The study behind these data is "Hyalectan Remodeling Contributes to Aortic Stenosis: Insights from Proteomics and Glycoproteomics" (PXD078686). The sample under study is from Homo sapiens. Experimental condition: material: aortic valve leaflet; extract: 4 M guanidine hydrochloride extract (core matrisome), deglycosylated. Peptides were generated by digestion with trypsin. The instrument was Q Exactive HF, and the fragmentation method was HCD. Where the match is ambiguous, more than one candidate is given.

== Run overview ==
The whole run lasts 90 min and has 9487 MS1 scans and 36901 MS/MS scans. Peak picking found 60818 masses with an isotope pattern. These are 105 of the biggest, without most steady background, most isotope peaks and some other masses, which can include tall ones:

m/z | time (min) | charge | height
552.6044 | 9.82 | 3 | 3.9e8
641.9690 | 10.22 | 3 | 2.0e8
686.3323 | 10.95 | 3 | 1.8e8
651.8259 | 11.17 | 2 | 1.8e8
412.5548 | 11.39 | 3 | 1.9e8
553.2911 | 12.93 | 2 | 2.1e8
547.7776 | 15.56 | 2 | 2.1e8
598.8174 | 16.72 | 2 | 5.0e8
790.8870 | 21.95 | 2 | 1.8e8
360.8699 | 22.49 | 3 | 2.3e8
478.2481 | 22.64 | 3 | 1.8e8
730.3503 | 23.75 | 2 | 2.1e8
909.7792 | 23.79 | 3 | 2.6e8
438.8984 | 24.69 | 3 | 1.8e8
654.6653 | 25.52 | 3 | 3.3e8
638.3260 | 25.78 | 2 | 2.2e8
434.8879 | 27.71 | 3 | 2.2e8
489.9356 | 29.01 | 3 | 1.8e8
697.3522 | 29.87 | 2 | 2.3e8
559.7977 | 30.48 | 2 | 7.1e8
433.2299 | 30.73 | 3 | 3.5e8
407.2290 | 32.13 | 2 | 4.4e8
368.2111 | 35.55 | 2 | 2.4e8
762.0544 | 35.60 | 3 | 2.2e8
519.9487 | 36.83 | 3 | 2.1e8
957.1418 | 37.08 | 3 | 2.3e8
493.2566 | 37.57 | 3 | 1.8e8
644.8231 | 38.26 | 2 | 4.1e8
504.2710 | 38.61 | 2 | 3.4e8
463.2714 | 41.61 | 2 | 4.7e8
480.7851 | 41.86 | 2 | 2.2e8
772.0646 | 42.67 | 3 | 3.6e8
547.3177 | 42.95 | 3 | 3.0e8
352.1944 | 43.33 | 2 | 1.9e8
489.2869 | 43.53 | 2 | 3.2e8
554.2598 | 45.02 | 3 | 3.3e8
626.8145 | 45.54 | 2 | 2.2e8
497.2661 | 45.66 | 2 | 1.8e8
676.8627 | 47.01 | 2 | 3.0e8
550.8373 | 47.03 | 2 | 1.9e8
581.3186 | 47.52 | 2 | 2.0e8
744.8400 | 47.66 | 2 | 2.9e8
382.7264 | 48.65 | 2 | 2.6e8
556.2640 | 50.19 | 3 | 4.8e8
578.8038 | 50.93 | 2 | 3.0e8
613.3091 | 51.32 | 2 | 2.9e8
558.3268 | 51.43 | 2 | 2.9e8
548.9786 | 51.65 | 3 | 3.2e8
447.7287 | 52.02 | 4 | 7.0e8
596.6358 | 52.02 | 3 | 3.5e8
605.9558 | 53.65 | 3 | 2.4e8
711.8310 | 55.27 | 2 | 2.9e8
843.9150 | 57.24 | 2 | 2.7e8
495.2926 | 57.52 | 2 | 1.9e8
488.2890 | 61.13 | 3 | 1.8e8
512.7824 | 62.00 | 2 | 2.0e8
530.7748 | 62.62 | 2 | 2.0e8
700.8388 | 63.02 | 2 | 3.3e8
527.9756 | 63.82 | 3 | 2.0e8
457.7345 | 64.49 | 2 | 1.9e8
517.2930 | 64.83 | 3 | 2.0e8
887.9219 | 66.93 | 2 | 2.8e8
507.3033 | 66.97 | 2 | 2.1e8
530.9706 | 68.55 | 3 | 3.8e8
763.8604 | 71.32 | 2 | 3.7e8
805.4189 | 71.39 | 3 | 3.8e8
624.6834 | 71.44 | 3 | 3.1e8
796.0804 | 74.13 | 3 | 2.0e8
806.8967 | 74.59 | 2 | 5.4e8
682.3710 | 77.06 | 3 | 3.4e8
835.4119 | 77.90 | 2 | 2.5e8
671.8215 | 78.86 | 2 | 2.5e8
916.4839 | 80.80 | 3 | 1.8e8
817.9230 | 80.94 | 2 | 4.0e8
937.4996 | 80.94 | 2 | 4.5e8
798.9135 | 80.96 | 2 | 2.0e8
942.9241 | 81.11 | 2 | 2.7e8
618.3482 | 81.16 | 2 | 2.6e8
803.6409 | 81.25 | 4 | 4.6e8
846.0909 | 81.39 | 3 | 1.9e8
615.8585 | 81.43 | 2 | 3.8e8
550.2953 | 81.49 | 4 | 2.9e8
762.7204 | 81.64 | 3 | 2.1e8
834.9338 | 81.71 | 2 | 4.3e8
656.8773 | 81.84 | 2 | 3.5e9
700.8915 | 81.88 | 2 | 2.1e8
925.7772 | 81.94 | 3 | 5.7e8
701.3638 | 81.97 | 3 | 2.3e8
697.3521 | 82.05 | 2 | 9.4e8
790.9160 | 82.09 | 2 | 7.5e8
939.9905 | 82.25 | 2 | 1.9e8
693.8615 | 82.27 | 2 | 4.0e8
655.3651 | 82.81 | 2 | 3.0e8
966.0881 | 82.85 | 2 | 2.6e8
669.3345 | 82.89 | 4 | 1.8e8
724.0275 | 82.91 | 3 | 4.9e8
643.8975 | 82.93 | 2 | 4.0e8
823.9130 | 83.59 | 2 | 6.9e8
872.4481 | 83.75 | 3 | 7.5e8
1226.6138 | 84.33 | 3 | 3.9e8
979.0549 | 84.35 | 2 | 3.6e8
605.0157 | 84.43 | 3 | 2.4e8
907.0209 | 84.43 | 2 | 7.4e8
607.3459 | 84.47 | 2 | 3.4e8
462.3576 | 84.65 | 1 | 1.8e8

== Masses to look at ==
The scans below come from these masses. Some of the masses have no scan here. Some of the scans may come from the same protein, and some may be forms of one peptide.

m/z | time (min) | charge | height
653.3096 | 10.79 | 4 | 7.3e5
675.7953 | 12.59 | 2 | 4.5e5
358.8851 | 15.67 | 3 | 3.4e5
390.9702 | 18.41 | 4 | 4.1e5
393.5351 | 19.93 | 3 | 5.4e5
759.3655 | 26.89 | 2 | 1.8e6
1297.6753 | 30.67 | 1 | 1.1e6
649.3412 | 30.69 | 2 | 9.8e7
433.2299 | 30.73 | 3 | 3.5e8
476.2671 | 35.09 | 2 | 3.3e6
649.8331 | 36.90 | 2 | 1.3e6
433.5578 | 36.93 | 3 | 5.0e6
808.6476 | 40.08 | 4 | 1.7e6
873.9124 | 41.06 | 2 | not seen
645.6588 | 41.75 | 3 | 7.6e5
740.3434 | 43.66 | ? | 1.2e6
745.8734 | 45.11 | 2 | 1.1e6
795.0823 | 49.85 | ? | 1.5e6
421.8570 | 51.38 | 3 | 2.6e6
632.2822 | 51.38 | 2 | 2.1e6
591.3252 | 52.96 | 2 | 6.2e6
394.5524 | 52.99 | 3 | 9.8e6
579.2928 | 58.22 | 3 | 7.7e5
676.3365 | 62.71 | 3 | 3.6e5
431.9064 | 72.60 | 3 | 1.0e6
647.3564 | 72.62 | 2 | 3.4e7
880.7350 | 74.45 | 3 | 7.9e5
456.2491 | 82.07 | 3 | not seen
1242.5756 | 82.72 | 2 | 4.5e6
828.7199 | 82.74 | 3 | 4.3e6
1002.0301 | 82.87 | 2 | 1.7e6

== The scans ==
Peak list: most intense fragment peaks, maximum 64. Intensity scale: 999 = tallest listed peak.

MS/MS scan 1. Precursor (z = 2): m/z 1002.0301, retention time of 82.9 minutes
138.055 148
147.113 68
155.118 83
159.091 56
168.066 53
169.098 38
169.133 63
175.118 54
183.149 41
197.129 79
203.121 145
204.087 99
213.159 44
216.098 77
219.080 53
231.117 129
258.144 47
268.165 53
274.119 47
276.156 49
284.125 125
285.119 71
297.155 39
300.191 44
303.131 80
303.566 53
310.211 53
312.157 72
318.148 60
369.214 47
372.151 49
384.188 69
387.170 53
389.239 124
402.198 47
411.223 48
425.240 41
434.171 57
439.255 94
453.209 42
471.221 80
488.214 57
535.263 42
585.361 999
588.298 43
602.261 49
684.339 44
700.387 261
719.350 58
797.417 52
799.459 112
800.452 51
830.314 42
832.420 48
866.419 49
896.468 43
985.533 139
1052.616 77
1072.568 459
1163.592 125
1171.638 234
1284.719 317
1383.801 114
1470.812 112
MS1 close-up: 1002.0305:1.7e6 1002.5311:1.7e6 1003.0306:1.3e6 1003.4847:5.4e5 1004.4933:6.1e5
Sequence: VMSSQSVLVSWVDPVLEK [99%]
From: Fibronectin type III domain-containing protein 1 (FNDC1, Q4ZHG4)
Ion assignments: 147.113 [y1], 159.091 [imm. W], 169.133 [internal PV-CO], 197.129 [internal PV], 203.121 [a2], 213.159 [internal VL], 216.098 [internal SQ], 219.080 [internal MS], 231.117 [b2], 258.144 [y2-H2O], 274.119 [internal SW], 276.156 [y2], 285.119 [internal SSQ-H2O], 300.191 [internal SVL], 303.131 [internal SSQ], 310.211 [internal PVL], 312.157 [internal VDP], 318.148 [b3], 387.170 [b4-H2O], 389.239 [y3], 402.198 [internal SQSV], 411.223 [internal VDPV], 425.240 [internal DPVL], 434.171 [internal MSSQ], 439.255 [internal PVLE], 488.214 [internal SWVD], 585.361 [y5], 602.261 [b6-H2O], 700.387 [y6], 719.350 [b7], 799.459 [y7], 832.420 [b8], 985.533 [y8], 1072.568 [y9], 1171.638 [y10], 1284.719 [y11], 1383.801 [y12], 1470.812 [y13]

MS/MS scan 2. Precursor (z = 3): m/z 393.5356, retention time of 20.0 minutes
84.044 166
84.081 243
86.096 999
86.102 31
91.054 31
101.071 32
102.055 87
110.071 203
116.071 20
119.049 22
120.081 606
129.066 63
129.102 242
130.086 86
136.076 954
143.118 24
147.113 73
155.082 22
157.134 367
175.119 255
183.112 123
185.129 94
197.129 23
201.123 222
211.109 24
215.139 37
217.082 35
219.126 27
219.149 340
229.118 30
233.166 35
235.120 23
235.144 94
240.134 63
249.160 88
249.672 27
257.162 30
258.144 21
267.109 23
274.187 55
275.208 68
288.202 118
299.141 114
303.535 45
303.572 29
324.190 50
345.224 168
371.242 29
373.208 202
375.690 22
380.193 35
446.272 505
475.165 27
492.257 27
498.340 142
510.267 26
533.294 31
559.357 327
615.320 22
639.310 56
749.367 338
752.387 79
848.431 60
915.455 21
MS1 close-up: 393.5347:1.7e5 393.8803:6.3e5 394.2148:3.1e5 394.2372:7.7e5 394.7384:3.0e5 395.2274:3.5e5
Sequence: VYYLEHPEK as its M+1 isotope [95%]
From: Hyaluronan and proteoglycan link protein 3 (HAPLN3, Q96S86)
Ion assignments: 84.044 [imm. E-H2O], 84.081 [imm. K-NH3], 86.096 [imm. L/I], 102.055 [imm. E], 110.071 [imm. H], 129.102 [y1-H2O], 130.086 [y1-NH3], 136.076 [imm. Y], 147.113 [y1], 235.144 [a2], 258.144 [y2-H2O], 373.208 [y3], 380.193 [internal LEH], 492.257 [y4-H2O], 510.267 [y4], 639.310 [y5], 752.387 [y6], 915.455 [y7]

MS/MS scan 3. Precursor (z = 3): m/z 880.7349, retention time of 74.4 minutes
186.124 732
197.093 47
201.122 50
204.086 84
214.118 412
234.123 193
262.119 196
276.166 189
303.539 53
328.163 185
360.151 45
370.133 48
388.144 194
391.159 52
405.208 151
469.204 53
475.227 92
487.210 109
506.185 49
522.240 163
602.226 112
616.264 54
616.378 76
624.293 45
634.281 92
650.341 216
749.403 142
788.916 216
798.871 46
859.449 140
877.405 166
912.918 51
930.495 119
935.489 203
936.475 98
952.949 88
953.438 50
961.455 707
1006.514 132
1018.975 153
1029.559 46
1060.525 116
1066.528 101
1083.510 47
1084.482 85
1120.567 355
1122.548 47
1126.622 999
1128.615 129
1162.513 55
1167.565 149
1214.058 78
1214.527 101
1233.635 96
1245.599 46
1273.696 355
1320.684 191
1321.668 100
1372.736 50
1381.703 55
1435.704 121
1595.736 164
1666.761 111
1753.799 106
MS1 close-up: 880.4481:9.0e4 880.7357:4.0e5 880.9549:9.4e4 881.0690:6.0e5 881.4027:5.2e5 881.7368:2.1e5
Sequence: NVNFEDPASAC[+57.0215]DSINAWVKN[+0.9840]ETR as its M+2 isotope [30%]; or NVNFEDPASAC[+57.0215]DSIN[+0.9840]AWVKNETR as its M+2 isotope [15%]
From: Glia-derived nexin (SERPINE2, P07093), if the peptide is right
Ion assignments for the first candidate: 186.124 [a2], 197.093 [b2-NH3], 214.118 [b2], 276.166 [y2], 328.163 [b3], 405.208 [y3], 475.227 [b4]

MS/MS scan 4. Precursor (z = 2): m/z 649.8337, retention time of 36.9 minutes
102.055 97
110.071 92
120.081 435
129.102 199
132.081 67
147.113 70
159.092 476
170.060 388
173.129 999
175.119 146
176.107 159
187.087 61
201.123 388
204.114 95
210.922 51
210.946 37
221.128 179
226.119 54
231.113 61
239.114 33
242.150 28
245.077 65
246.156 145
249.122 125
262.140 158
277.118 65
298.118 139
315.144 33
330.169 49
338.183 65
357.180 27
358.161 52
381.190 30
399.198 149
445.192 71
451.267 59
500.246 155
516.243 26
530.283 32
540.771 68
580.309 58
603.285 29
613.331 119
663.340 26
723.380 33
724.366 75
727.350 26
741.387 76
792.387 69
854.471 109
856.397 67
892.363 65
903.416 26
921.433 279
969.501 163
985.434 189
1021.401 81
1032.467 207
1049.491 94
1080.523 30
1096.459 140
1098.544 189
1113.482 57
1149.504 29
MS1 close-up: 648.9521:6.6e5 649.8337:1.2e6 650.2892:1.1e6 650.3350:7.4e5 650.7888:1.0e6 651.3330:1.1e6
Sequence: SLEDLQLTHN[+0.9840]K [99%]
From: Lumican (LUM, P51884)
Ion assignments: 102.055 [imm. E], 110.071 [imm. H], 129.102 [y1-H2O], 147.113 [y1], 173.129 [a2], 201.123 [b2], 262.140 [y2], 330.169 [b3], 357.180 [internal DLQ], 358.161 [internal LED], 381.190 [y3-H2O], 399.198 [y3], 445.192 [b4], 500.246 [y4], 540.771 [y9-H2O++], 613.331 [y5], 723.380 [y6-H2O], 724.366 [y6-NH3], 741.387 [y6], 854.471 [y7], 969.501 [y8], 1080.523 [y9-H2O], 1098.544 [y9]

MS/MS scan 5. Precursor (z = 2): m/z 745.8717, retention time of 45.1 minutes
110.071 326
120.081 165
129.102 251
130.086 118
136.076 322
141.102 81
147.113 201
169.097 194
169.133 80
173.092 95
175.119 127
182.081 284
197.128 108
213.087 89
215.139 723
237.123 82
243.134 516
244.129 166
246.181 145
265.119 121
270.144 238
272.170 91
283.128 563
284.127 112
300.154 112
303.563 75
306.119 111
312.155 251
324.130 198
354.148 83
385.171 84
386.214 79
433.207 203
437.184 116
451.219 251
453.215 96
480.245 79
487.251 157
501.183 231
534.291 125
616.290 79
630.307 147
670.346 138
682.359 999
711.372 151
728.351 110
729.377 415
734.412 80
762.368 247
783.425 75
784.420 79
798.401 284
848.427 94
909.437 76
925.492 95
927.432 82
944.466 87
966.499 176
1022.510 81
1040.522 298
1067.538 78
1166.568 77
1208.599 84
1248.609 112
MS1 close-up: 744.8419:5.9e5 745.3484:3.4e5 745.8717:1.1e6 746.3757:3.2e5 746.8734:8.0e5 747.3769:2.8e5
Sequence: IEGSDKVPVDPATY [99%]
From: Gelsolin (GSN, Q3SX14, Bos taurus), a common contaminant
Ion assignments: 136.076 [imm. Y], 141.102 [internal PA-CO], 169.097 [internal PA], 169.133 [internal VP-CO], 173.092 [internal AT], 182.081 [y1], 197.128 [internal VP], 213.087 [internal DP], 215.139 [a2], 243.134 [b2], 244.129 [internal DK], 265.119 [y2-H2O], 270.144 [internal PAT], 283.128 [y2], 300.154 [b3], 312.155 [internal PVD], 385.171 [internal DPAT], 433.207 [y4-H2O], 451.219 [y4], 480.245 [internal PVDPA], 616.290 [y12-NH3++], 630.307 [b6], 711.372 [b7-H2O], 729.377 [b7], 762.368 [y7], 925.492 [b9], 1022.510 [b10-H2O], 1040.522 [b10], 1208.599 [b12], 1248.609 [y12]

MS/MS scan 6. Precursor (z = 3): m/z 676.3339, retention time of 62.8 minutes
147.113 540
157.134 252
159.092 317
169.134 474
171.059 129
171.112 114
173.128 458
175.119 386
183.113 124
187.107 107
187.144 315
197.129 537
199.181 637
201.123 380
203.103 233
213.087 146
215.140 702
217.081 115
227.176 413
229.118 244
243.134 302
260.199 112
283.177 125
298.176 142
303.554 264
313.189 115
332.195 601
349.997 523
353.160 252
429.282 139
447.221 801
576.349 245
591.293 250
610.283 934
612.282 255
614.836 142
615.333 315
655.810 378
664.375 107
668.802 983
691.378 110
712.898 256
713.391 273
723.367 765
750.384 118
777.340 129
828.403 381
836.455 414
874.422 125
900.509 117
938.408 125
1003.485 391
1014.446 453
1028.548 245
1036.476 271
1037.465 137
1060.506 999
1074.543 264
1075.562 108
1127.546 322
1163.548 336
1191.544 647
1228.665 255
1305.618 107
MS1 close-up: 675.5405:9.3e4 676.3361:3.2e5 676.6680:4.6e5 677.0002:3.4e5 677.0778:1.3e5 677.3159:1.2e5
Sequence: ITFRPDSADGMLLYN[+0.9840]GQK [98%]
From: Basement membrane-specific heparan sulfate proteoglycan core protein (HSPG2, P98160)
Ion assignments: 147.113 [y1], 187.144 [a2], 197.129 [b2-H2O], 215.140 [b2], 332.195 [y3], 447.221 [y4], 610.283 [y5], 723.367 [y6], 836.455 [y7], 1003.485 [b9], 1060.506 [b10], 1163.548 [a11], 1191.544 [b11]

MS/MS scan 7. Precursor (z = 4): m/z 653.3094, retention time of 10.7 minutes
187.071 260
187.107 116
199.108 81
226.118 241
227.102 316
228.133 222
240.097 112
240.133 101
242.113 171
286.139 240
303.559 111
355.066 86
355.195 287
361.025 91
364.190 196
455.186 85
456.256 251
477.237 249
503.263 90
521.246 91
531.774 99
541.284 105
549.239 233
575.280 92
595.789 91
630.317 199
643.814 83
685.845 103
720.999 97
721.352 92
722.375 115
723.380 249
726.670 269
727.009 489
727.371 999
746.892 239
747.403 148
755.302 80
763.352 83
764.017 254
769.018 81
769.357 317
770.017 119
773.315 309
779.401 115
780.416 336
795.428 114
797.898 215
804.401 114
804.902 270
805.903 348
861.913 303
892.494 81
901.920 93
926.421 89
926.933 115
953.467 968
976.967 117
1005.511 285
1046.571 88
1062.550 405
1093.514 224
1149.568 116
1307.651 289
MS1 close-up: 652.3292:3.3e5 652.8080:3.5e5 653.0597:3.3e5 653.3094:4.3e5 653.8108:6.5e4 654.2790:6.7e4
Sequence: ADVEQNTEDN[+0.9840]GKPEKPEPSSPSPR as its M+1 isotope [90%]
From: Fibronectin type III domain-containing protein 1 (FNDC1, Q4ZHG4)
Ion assignments: 187.071 [b2], 286.139 [b3], 355.195 [internal KPE], 364.190 [y7++], 456.256 [y4], 477.237 [y9++], 541.284 [y10++], 630.317 [y6], 727.371 [y7], 746.892 [y14++], 804.401 [y15++], 804.902 [y15++ isotope], 861.913 [y16++], 953.467 [y9], 976.967 [y18++], 1307.651 [y12]

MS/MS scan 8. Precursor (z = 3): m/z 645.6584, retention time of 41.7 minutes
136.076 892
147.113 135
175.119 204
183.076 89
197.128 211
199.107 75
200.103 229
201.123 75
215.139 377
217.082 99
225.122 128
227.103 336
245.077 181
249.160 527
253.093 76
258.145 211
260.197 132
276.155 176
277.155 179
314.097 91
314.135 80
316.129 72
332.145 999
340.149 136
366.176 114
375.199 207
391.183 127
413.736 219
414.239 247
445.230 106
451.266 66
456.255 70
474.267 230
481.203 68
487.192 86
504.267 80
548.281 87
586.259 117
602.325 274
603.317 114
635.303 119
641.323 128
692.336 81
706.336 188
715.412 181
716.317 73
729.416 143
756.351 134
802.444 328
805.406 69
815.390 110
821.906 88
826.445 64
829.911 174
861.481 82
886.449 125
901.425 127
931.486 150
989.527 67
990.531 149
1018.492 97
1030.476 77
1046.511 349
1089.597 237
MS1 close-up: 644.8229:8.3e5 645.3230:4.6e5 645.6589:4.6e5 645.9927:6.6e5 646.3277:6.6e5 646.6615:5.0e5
Sequence: YLYLRN[+0.9840]NQIDHIDEK [50%]; or YLYLRNN[+0.9840]QIDHIDEK [35%]; or YLYLRNNQ[+0.9840]IDHIDEK [10%]
From: Lumican (LUM, P51884)
Ion assignments for the first candidate: 136.076 [imm. Y], 147.113 [y1], 249.160 [a2], 258.145 [y2-H2O], 276.155 [y2], 277.155 [b2], 366.176 [internal IDH], 391.183 [y3], 481.203 [internal DHID], 504.267 [y4], 548.281 [internal YLRN[+0.9840]], 641.323 [y5], 756.351 [y6], 821.906 [b13-NH3++], 829.911 [y13++], 886.449 [y14++]

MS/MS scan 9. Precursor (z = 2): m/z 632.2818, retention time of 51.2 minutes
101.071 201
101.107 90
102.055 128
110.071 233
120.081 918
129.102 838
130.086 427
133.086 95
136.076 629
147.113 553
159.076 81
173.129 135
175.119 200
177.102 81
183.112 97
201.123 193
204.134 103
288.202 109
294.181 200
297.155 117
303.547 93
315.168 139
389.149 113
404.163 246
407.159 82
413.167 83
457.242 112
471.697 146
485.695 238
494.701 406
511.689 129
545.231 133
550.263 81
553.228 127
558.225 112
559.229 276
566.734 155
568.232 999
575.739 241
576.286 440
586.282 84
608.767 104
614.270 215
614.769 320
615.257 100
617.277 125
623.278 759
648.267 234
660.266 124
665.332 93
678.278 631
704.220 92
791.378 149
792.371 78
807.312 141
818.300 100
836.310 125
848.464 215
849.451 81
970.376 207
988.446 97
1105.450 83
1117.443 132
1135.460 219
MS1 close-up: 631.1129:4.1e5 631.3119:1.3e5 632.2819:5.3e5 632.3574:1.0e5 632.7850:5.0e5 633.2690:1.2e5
Sequence: ISNIPDEYFK with a calcium ion in place of two protons (+37.947 Da) (unlocalised) [90%]
From: Lumican (LUM, P51884)
Ion assignments: 101.107 [imm. K], 102.055 [imm. E], 120.081 [imm. F], 129.102 [y1-H2O], 130.086 [y1-NH3], 136.076 [imm. Y], 147.113 [y1], 173.129 [a2], 183.112 [b2-H2O], 201.123 [b2], 294.181 [y2], 297.155 [b3-H2O], 315.168 [b3], 457.242 [y3], 566.734 [y9-H2O++], 575.739 [y9++], 586.282 [y4], 623.278 [parent-H2O++], 660.266 [b6-H2O], 678.278 [b6], 807.312 [b7], 818.300 [y6-H2O], 836.310 [y6], 970.376 [b8], 1117.443 [b9]

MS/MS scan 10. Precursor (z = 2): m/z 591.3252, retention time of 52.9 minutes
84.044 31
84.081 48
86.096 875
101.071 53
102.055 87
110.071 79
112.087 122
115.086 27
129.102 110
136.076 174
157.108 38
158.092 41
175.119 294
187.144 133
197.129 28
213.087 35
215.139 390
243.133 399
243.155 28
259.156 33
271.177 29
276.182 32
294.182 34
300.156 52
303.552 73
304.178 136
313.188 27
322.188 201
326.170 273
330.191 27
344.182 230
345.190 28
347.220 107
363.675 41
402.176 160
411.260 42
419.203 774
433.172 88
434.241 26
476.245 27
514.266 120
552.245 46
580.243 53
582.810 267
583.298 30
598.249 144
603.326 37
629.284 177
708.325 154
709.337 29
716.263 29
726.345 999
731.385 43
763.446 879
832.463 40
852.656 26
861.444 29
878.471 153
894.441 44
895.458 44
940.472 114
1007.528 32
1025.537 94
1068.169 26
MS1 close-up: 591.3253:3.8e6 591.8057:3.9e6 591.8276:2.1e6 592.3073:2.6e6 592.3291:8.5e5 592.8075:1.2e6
Sequence: RFN[+0.9840]ALQYLR [99%]
From: Lumican (LUM, P51884)
Ion assignments: 84.044 [imm. Q-NH3], 86.096 [imm. L/I], 101.071 [imm. Q], 112.087 [imm. R-NH3], 136.076 [imm. Y], 157.108 [y1-H2O], 158.092 [y1-NH3], 175.119 [y1], 271.177 [y2-NH3], 276.182 [a2], 300.156 [internal N[+0.9840]AL], 304.178 [b2], 313.188 [internal ALQ], 402.176 [b3-NH3], 419.203 [b3], 434.241 [y3-NH3], 582.810 [parent-NH3++], 603.326 [b5], 731.385 [b6], 763.446 [y6], 861.444 [y7-NH3], 878.471 [y7], 894.441 [b7], 1007.528 [b8], 1025.537 [y8]

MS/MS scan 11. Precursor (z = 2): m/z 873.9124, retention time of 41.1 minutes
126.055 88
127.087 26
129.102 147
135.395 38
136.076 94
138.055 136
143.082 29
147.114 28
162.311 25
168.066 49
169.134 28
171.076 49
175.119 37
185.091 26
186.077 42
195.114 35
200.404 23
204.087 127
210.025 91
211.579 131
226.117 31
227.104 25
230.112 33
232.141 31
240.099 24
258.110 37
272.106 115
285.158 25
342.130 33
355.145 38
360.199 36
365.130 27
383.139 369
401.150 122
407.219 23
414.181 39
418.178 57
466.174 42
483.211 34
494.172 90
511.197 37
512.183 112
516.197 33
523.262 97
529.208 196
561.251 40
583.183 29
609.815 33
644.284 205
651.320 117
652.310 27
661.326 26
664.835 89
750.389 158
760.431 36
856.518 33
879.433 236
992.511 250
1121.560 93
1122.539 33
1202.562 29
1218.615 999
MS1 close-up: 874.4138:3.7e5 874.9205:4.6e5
Sequence: C[+39.9949]KEQPELEVQYQGR [75%]
From: Follistatin (FST, P19883), if the peptide is right
Ion assignments: 136.076 [imm. Y], 175.119 [y1], 226.117 [internal QP], 227.104 [internal PE], 230.112 [internal EQ-CO], 232.141 [y2], 240.099 [internal EQ-H2O], 258.110 [internal EQ], 272.106 [b2], 360.199 [y3], 383.139 [b3-H2O], 401.150 [b3], 511.197 [b4-H2O], 512.183 [b4-NH3], 523.262 [y4], 529.208 [b4], 609.815 [y10++], 651.320 [y5], 664.835 [y11-H2O++], 750.389 [y6], 879.433 [y7], 992.511 [y8], 1121.560 [y9], 1218.615 [y10]

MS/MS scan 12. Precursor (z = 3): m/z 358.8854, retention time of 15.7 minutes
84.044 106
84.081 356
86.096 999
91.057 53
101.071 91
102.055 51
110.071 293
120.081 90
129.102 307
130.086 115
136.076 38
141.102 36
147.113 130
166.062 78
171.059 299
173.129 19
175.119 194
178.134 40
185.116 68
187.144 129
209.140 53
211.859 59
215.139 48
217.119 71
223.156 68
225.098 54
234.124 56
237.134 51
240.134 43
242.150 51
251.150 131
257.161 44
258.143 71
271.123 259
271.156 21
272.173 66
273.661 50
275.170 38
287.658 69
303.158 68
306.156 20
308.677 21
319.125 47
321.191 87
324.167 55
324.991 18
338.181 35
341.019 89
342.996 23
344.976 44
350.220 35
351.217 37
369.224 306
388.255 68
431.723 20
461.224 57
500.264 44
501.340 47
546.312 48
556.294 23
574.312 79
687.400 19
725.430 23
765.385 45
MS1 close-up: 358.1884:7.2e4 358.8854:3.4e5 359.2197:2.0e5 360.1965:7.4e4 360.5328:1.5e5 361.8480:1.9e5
Sequence: LHVSHILQK [99%]
From: Glia-derived nexin (SERPINE2, P07093)
Ion assignments: 84.044 [imm. Q-NH3], 84.081 [imm. K-NH3], 86.096 [imm. L/I], 101.071 [imm. Q], 110.071 [imm. H], 129.102 [y1-H2O], 130.086 [y1-NH3], 147.113 [y1], 223.156 [a2], 251.150 [b2], 257.161 [y2-H2O], 258.143 [y2-NH3], 275.170 [y2], 287.658 [b5++], 306.156 [internal HVS-H2O], 321.191 [y8+++], 324.167 [internal HVS], 338.181 [internal SHI], 350.220 [b3], 388.255 [y3], 461.224 [internal HVSH], 501.340 [y4], 546.312 [a5], 556.294 [b5-H2O], 574.312 [b5], 687.400 [b6], 725.430 [y6]

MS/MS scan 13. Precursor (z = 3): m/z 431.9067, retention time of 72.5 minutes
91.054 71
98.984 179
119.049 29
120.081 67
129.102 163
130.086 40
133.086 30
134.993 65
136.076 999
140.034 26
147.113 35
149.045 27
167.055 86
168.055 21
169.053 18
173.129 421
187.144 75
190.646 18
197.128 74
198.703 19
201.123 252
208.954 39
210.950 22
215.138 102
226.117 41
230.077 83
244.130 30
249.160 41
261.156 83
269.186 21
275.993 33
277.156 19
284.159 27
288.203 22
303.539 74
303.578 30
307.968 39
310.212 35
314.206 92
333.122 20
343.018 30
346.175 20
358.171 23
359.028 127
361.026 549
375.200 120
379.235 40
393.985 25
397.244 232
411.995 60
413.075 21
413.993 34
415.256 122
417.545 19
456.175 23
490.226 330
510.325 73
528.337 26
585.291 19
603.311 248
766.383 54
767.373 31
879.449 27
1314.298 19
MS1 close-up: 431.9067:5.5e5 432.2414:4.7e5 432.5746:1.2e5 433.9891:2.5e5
Sequence: SLLTLYLDNNK [99%]
From: Lumican (LUM, P51884)
Ion assignments: 129.102 [y1-H2O], 130.086 [y1-NH3], 136.076 [imm. Y], 147.113 [y1], 173.129 [a2], 187.144 [internal LT-CO], 197.128 [internal LT-H2O], 201.123 [b2], 215.138 [internal LT], 230.077 [internal DN], 244.130 [y2-NH3], 249.160 [internal LY-CO], 261.156 [y2], 277.156 [internal LY], 314.206 [b3], 358.171 [y3-NH3], 375.200 [y3], 397.244 [b4-H2O], 415.256 [b4], 490.226 [y4], 510.325 [b5-H2O], 528.337 [b5], 585.291 [y5-H2O], 603.311 [y5], 766.383 [y6], 879.449 [y7]

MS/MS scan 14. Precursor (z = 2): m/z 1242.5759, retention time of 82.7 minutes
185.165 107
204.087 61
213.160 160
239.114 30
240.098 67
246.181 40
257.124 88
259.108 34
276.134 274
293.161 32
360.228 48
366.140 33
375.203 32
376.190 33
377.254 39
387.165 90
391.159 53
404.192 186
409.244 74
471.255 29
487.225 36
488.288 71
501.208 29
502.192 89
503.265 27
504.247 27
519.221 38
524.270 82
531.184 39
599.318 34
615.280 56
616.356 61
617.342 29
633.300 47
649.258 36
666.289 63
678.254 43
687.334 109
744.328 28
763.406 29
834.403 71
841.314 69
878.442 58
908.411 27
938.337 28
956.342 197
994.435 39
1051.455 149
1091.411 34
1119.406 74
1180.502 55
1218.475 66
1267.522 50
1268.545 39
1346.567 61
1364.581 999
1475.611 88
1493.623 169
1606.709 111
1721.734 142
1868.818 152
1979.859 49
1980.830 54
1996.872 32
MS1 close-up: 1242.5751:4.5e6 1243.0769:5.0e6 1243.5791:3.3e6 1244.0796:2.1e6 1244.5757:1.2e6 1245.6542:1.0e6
Sequence: LVFQQFDLEPSEGC[+57.0215]FYDYVK [99%]
From: Complement C1r subcomponent (C1R, P00736)
Ion assignments: 185.165 [a2], 213.160 [b2], 246.181 [y2], 257.124 [internal QQ], 276.134 [internal FQ], 360.228 [b3], 375.203 [internal VFQ], 391.159 [internal QFD], 404.192 [internal FQQ], 409.244 [y3], 471.255 [b4-NH3], 488.288 [b4], 504.247 [internal QFDL], 519.221 [internal QQFD], 524.270 [y4], 531.184 [internal PSEGC[+57.0215]], 599.318 [b5-NH3], 678.254 [internal PSEGC[+57.0215]F], 687.334 [y5], 763.406 [b6], 834.403 [y6], 878.442 [b7], 994.435 [y7], 1051.455 [y8], 1180.502 [y9], 1267.522 [y10], 1346.567 [y11-H2O], 1364.581 [y11], 1475.611 [y12-H2O], 1493.623 [y12], 1606.709 [y13], 1721.734 [y14], 1868.818 [y15], 1996.872 [y16]

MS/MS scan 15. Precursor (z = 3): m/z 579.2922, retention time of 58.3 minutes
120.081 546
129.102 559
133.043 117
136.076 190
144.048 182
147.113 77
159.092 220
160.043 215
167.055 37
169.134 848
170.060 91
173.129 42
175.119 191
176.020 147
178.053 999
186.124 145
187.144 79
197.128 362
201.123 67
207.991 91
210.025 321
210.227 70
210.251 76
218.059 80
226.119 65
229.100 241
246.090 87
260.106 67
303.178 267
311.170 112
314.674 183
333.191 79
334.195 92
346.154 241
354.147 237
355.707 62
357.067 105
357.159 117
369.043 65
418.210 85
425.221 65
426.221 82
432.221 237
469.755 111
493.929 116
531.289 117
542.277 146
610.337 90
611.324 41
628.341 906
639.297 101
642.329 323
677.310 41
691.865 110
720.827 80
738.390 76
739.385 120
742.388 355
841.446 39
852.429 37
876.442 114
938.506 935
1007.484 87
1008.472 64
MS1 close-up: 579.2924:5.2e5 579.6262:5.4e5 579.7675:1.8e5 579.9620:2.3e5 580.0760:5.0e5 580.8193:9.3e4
Sequence: C[+39.9949]LPVC[+57.0215]GKPVNPVEQR [70%]
From: Complement C1r subcomponent (C1R, P00736), if the peptide is right
Ion assignments: 133.043 [imm. C(cam)], 175.119 [y1], 229.100 [a2], 303.178 [y2], 311.170 [internal PVN], 314.674 [y5++], 346.154 [internal C[+57.0215]GK], 354.147 [b3], 357.159 [internal PVC[+57.0215]], 432.221 [y3], 469.755 [y8++], 493.929 [y13+++], 531.289 [y4], 542.277 [internal PVC[+57.0215]GK], 610.337 [y5-H2O], 628.341 [y5], 642.329 [y11++], 691.865 [y12++], 742.388 [y6], 841.446 [y7], 938.506 [y8]

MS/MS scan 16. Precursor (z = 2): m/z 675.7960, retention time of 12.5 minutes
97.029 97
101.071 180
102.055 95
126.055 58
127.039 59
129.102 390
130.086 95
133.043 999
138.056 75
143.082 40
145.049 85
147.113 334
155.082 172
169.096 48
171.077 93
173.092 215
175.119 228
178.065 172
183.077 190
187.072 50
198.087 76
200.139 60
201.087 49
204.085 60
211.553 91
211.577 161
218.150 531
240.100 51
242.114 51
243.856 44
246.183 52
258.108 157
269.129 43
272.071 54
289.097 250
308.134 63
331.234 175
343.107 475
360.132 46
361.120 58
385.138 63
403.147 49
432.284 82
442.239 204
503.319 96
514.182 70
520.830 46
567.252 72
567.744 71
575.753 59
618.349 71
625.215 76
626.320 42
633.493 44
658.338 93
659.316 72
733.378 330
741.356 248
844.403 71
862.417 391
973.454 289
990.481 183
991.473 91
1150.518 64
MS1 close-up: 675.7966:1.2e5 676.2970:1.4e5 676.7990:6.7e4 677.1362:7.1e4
Sequence: EAC[+57.0215]QEDDATIAK [99%]
From: Hyaluronan and proteoglycan link protein 3 (HAPLN3, Q96S86)
Ion assignments: 101.071 [imm. Q], 102.055 [a1], 129.102 [y1-H2O], 130.086 [y1-NH3], 133.043 [imm. C(cam)], 147.113 [y1], 173.092 [a2], 183.077 [b2-H2O], 187.072 [internal DA], 200.139 [y2-H2O], 201.087 [b2], 218.150 [y2], 240.100 [internal QE-H2O], 258.108 [internal QE], 289.097 [internal C[+57.0215]Q], 331.234 [y3], 343.107 [b3-H2O], 360.132 [internal AC[+57.0215]Q], 361.120 [b3], 403.147 [internal DDAT], 432.284 [y4], 503.319 [y5], 567.252 [y10-NH3++], 575.753 [y10++], 618.349 [y6], 733.378 [y7], 844.403 [y8-H2O], 862.417 [y8], 973.454 [y9-NH3], 990.481 [y9], 1150.518 [y10]

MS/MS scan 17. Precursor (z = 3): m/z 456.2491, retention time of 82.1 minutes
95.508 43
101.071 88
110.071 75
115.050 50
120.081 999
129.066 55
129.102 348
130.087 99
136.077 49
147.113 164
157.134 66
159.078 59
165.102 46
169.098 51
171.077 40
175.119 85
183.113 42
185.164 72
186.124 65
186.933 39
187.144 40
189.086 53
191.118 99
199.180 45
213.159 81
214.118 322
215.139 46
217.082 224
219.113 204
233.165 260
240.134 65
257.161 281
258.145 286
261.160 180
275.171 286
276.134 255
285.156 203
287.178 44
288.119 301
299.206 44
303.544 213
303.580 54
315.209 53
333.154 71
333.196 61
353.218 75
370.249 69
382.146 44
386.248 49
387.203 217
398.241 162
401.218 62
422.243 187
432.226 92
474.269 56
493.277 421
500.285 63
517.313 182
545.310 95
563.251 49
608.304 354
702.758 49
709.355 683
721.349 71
Sequence: GGVLFAITDAFQK [99%]
From: Collagen alpha-1(XV) chain (COL15A1, P39059)
Ion assignments: 101.071 [imm. Q], 115.050 [b2], 120.081 [imm. F], 129.102 [y1-H2O], 130.087 [y1-NH3], 147.113 [y1], 185.164 [internal VL-CO], 186.124 [a3], 187.144 [internal IT-CO], 189.086 [internal TD-CO], 191.118 [internal FA-CO], 213.159 [internal VL], 214.118 [b3], 215.139 [internal IT], 217.082 [internal TD], 219.113 [internal FA], 233.165 [internal LF-CO], 257.161 [y2-H2O], 258.145 [y2-NH3], 261.160 [internal LF], 275.171 [y2], 276.134 [internal FQ], 288.119 [internal TDA], 422.243 [y3], 474.269 [b5], 493.277 [y4], 517.313 [a6], 545.310 [b6], 608.304 [y5], 709.355 [y6]

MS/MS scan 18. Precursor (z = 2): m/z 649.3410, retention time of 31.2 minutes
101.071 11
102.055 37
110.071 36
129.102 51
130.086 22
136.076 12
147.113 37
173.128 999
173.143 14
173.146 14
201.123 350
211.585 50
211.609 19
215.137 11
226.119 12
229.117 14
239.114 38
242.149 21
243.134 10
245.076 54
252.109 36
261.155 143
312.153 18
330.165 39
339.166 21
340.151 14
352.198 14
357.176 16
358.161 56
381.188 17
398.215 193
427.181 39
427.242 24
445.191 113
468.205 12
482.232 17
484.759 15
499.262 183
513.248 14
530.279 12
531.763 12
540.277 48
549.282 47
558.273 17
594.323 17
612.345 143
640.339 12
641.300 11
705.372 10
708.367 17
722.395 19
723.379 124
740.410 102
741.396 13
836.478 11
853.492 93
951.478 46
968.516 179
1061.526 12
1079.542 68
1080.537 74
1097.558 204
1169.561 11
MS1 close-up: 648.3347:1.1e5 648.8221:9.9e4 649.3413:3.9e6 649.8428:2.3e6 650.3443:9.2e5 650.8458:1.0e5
Against scan 4, this peptide measures about 0.99 Da lighter. Recurring here: scan 4's b2, b3, b4 and y1. Shifted by that mass: scan 4's y2 to 261.155, y3 to 398.215, y4 to 499.262, y5 to 612.345, y6 to 740.410.
Sequence: SLEDLQLTHNK [99%]
From: Lumican (LUM, P51884)
Ion assignments: 101.071 [imm. Q], 102.055 [imm. E], 110.071 [imm. H], 129.102 [y1-H2O], 130.086 [y1-NH3], 147.113 [y1], 173.128 [a2], 201.123 [b2], 215.137 [internal LT], 229.117 [internal DL], 239.114 [internal TH], 242.149 [internal LQ], 243.134 [internal LE], 245.076 [internal ED], 252.109 [internal HN], 261.155 [y2], 312.153 [b3-H2O], 330.165 [b3], 340.151 [internal LED-H2O], 352.198 [internal LTH], 357.176 [internal DLQ], 358.161 [internal LED], 381.188 [y3-NH3], 398.215 [y3], 427.181 [b4-H2O], 445.191 [b4], 482.232 [y4-NH3], 484.759 [y8++], 499.262 [y4], 530.279 [a5], 549.282 [y9++], 558.273 [b5], 612.345 [y5], 640.339 [parent-H2O++], 722.395 [y6-H2O], 723.379 [y6-NH3], 740.410 [y6], 853.492 [y7], 951.478 [y8-NH3], 968.516 [y8], 1079.542 [y9-H2O], 1080.537 [y9-NH3], 1097.558 [y9]

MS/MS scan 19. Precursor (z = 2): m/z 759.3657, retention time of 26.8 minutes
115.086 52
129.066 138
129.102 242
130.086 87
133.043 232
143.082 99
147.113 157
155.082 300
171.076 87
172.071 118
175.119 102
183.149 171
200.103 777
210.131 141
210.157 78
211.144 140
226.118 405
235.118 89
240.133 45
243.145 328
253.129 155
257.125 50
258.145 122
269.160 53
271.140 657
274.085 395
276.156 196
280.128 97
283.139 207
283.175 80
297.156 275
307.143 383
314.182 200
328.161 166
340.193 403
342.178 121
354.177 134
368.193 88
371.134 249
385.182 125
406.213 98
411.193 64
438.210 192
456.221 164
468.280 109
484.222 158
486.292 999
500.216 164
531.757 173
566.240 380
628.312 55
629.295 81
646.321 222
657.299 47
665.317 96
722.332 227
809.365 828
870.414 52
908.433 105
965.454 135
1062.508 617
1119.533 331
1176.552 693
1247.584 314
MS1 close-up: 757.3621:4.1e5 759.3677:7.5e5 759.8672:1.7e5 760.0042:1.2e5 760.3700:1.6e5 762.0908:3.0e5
Sequence: AGAAAGGPGVSGVC[+57.0215]VC[+57.0215]K [99%]
From: Insulin-like growth factor-binding protein 7 (IGFBP7, Q16270)
Ion assignments: 115.086 [internal AA-CO], 129.066 [b2], 129.102 [y1-H2O], 130.086 [y1-NH3], 133.043 [imm. C(cam)], 143.082 [internal AA], 147.113 [y1], 155.082 [internal GP], 200.103 [b3], 243.145 [a4], 253.129 [b4-H2O], 257.125 [internal AAGG], 271.140 [b4], 283.139 [internal AGGP], 307.143 [y2], 314.182 [a5], 342.178 [b5], 406.213 [y3], 438.210 [b7-H2O], 456.221 [b7], 531.757 [y10++], 566.240 [y4], 665.317 [y5], 722.332 [y6], 809.365 [y7], 908.433 [y8], 965.454 [y9], 1062.508 [y10], 1119.533 [y11], 1176.552 [y12], 1247.584 [y13]

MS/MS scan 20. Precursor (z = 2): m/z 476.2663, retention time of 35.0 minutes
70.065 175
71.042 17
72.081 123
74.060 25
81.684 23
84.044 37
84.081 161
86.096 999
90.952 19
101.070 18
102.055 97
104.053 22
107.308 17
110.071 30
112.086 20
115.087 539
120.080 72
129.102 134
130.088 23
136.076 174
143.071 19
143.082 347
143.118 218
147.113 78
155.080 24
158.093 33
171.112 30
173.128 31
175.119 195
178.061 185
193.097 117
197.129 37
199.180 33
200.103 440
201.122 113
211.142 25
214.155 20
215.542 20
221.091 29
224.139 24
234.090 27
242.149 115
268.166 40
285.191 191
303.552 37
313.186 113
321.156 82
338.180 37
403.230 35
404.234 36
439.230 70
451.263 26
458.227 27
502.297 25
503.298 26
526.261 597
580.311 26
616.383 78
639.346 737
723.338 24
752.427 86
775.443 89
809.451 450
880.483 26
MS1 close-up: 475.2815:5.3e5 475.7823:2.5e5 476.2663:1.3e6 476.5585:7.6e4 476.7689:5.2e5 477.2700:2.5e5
Sequence: AAGLLSTYR [99%]
From: Collagen alpha-1(XV) chain (COL15A1, P39059)
Ion assignments: 74.060 [imm. T], 86.096 [imm. L/I], 112.086 [imm. R-NH3], 115.087 [a2], 136.076 [imm. Y], 143.082 [b2], 143.118 [internal GL-CO], 158.093 [y1-NH3], 171.112 [internal GL], 173.128 [internal LS-CO], 175.119 [y1], 200.103 [b3], 201.122 [internal LS], 242.149 [internal AGL], 285.191 [a4], 313.186 [b4], 321.156 [y2-NH3], 338.180 [y2], 439.230 [y3], 526.261 [y4], 639.346 [y5], 752.427 [y6], 809.451 [y7], 880.483 [y8]

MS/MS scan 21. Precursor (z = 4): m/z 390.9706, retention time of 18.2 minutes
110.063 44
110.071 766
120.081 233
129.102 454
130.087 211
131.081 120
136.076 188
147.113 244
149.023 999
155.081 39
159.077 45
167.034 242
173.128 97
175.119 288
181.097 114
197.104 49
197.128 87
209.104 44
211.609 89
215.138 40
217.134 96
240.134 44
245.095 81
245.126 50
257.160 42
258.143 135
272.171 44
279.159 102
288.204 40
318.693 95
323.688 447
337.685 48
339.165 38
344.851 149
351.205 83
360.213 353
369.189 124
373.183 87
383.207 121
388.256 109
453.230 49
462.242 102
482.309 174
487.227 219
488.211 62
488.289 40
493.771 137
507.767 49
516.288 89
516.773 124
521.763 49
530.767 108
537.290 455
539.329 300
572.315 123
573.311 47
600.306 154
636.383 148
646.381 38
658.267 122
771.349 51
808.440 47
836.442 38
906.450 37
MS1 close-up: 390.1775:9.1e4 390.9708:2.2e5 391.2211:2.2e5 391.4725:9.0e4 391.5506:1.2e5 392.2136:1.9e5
Relative to scan 12, this peptide measures about 486.22 Da heavier. Recurring here: scan 12's y1 and y3. Shifted by that mass, divided by the ion's charge: scan 12's b3 to 836.442 (b7 here), b5++ to 530.767 (b9++ here).
Sequence: RSENLHVSHILQK [99%]
From: a variant or close relative of Glia-derived nexin (SERPINE2, P07093)
Ion assignments: 110.071 [imm. H], 129.102 [y1-H2O], 130.087 [y1-NH3], 147.113 [y1], 257.160 [y2-H2O], 258.143 [y2-NH3], 369.189 [b6++], 373.183 [b3], 388.256 [y3], 453.230 [b8-H2O++], 462.242 [b8++], 487.227 [b4], 521.763 [b9-H2O++], 530.767 [b9++], 572.315 [a5], 600.306 [b5], 808.440 [a7], 836.442 [b7], 906.450 [b8-NH3]

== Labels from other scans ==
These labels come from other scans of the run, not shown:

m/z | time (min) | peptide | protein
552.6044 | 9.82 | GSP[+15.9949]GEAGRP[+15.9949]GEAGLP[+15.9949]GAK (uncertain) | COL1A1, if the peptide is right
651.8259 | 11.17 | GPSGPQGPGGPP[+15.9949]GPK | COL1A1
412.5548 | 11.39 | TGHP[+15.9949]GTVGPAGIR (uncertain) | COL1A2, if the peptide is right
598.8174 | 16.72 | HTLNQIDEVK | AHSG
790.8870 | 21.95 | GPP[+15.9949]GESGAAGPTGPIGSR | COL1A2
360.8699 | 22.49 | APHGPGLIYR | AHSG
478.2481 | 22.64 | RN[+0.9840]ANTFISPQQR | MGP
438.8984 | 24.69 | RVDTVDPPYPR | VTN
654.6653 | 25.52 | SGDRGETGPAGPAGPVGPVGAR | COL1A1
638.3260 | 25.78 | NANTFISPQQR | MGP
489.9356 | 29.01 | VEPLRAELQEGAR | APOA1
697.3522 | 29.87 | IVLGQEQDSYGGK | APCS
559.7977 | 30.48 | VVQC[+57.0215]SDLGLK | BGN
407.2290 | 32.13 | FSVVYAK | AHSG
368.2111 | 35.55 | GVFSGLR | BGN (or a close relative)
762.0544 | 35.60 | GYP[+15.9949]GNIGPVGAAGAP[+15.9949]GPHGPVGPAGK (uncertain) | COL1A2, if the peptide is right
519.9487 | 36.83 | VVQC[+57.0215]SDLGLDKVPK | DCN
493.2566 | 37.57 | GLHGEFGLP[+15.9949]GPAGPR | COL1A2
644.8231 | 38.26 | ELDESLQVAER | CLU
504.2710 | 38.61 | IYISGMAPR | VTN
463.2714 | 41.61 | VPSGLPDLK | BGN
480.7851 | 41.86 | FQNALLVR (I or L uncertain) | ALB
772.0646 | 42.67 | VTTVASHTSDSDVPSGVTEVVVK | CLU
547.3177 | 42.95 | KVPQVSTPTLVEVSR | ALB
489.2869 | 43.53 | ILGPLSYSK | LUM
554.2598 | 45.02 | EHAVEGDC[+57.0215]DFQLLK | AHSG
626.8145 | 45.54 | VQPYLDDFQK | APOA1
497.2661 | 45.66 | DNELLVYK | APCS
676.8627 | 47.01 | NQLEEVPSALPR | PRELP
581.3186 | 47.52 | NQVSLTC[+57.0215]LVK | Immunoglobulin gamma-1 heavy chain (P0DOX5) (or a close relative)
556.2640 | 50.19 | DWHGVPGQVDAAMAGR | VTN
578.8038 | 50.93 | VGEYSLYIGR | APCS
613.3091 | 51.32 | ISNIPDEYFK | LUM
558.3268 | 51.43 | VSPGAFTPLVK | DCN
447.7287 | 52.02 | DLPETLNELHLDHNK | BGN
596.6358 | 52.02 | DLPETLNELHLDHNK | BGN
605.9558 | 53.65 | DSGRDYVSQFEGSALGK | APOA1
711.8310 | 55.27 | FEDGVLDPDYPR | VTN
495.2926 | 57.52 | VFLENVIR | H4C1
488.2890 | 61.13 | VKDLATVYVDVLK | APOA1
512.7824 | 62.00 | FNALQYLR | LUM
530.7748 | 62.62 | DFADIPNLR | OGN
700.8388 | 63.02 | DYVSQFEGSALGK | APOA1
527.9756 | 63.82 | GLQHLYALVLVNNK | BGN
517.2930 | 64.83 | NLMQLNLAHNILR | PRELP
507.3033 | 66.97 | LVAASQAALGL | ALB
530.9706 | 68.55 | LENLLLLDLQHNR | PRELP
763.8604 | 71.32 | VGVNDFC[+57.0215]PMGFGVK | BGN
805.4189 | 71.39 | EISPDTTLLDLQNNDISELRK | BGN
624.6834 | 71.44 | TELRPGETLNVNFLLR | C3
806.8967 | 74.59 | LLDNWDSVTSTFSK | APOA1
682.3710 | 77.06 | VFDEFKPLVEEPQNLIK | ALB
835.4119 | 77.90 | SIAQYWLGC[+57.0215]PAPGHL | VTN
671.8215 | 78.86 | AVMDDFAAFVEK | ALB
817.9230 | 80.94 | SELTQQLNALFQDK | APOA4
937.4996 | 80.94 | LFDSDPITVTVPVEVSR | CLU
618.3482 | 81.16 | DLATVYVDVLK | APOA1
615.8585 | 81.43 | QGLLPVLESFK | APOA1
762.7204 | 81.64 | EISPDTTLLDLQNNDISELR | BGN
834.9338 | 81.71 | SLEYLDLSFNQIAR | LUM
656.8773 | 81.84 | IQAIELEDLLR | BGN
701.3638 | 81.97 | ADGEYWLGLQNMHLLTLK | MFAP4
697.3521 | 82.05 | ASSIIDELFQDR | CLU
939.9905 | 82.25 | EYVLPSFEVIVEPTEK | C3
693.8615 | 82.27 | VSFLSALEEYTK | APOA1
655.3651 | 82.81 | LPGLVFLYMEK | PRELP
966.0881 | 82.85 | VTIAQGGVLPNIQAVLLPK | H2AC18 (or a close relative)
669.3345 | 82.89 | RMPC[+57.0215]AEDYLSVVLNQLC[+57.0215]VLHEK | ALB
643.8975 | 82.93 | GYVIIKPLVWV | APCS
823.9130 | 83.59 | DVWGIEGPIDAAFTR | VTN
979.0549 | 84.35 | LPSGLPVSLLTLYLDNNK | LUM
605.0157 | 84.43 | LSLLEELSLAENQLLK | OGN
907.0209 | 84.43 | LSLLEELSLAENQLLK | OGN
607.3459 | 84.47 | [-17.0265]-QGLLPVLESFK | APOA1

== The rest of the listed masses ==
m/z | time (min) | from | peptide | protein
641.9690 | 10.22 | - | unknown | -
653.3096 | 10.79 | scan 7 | ADVEQNTEDN[+0.9840]GKPEKPEPSSPSPR as its M+1 isotope | FNDC1
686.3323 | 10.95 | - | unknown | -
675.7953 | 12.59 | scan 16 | EAC[+57.0215]QEDDATIAK | HAPLN3
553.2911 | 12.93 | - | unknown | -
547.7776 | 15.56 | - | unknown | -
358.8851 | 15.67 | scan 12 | LHVSHILQK | SERPINE2
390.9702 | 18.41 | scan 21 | RSENLHVSHILQK | a variant or close relative of SERPINE2
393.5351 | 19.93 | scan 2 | VYYLEHPEK as its M+1 isotope | HAPLN3
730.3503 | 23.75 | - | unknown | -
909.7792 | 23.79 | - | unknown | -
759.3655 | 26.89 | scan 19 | AGAAAGGPGVSGVC[+57.0215]VC[+57.0215]K | IGFBP7
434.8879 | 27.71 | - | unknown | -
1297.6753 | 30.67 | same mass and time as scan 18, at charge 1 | SLEDLQLTHNK | LUM
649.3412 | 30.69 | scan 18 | SLEDLQLTHNK | LUM
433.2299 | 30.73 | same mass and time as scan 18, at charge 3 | SLEDLQLTHNK | LUM
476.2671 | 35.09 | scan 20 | AAGLLSTYR | COL15A1
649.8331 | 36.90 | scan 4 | SLEDLQLTHN[+0.9840]K | LUM
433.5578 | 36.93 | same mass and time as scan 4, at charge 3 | SLEDLQLTHN[+0.9840]K | LUM
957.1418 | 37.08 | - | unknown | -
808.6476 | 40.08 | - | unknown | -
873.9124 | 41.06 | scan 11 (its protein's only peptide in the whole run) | C[+39.9949]KEQPELEVQYQGR (uncertain) | FST, if the peptide is right (rests on one peptide)
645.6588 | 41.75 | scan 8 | YLYLRN[+0.9840]NQIDHIDEK (site uncertain) | LUM
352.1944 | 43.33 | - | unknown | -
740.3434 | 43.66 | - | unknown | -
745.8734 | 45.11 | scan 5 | IEGSDKVPVDPATY | GSN of Bos taurus, a contaminant
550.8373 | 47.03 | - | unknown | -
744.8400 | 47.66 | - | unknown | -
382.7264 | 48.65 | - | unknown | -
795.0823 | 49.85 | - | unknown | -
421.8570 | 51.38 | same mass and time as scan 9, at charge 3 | ISNIPDEYFK with a calcium ion in place of two protons (+37.947 Da); the site is not settled | LUM
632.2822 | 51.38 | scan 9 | ISNIPDEYFK + a calcium ion in place of two protons (+37.947 Da) (site open) | LUM
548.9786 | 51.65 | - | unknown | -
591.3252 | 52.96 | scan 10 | RFN[+0.9840]ALQYLR | LUM
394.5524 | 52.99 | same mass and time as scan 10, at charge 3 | RFN[+0.9840]ALQYLR | LUM
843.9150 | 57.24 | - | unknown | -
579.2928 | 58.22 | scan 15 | C[+39.9949]LPVC[+57.0215]GKPVNPVEQR (uncertain) | C1R, if the peptide is right
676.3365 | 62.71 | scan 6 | ITFRPDSADGMLLYN[+0.9840]GQK | HSPG2
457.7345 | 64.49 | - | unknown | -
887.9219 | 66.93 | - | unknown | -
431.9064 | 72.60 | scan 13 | SLLTLYLDNNK | LUM
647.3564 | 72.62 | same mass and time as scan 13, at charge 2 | SLLTLYLDNNK | LUM
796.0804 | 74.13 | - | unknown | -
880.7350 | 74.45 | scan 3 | NVNFEDPASAC[+57.0215]DSINAWVKN[+0.9840]ETR as its M+2 isotope (only a guess) | SERPINE2, if the peptide is right
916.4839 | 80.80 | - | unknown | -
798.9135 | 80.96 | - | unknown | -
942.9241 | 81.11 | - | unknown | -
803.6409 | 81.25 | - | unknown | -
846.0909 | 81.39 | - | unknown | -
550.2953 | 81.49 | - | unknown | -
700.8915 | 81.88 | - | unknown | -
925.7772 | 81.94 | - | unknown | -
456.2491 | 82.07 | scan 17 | GGVLFAITDAFQK | COL15A1
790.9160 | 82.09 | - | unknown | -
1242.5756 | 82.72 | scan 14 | LVFQQFDLEPSEGC[+57.0215]FYDYVK | C1R
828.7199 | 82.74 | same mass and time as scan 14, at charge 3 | LVFQQFDLEPSEGC[+57.0215]FYDYVK | C1R
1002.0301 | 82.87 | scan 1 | VMSSQSVLVSWVDPVLEK | FNDC1
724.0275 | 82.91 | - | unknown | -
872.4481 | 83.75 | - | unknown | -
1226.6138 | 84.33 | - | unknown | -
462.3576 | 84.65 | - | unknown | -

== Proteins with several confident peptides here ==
- Scans 1 and 7: 2 peptides of Fibronectin type III domain-containing protein 1 (FNDC1, Q4ZHG4). These scans cover residues 270-287 and 460-483 of its 1894 residues.
- Scans 2 and 16: 2 peptides of Hyaluronan and proteoglycan link protein 3 (HAPLN3, Q96S86). These scans cover residues 268-276 and 284-295 of its 360 residues.
- Scans 4, 8, 9, 10, 13 and 18: 5 peptides of Lumican (LUM, P51884). These scans cover residues 70-84, 138-148 and 206-235 of its 338 residues.
- Scans 12 and 21: 2 peptides of Glia-derived nexin (SERPINE2, P07093) or of its close relatives. Scan 3 may belong here too.
- Scans 17 and 20: 2 peptides of Collagen alpha-1(XV) chain (COL15A1, P39059). These scans cover residues 104-116 and 1243-1251 of its 1388 residues.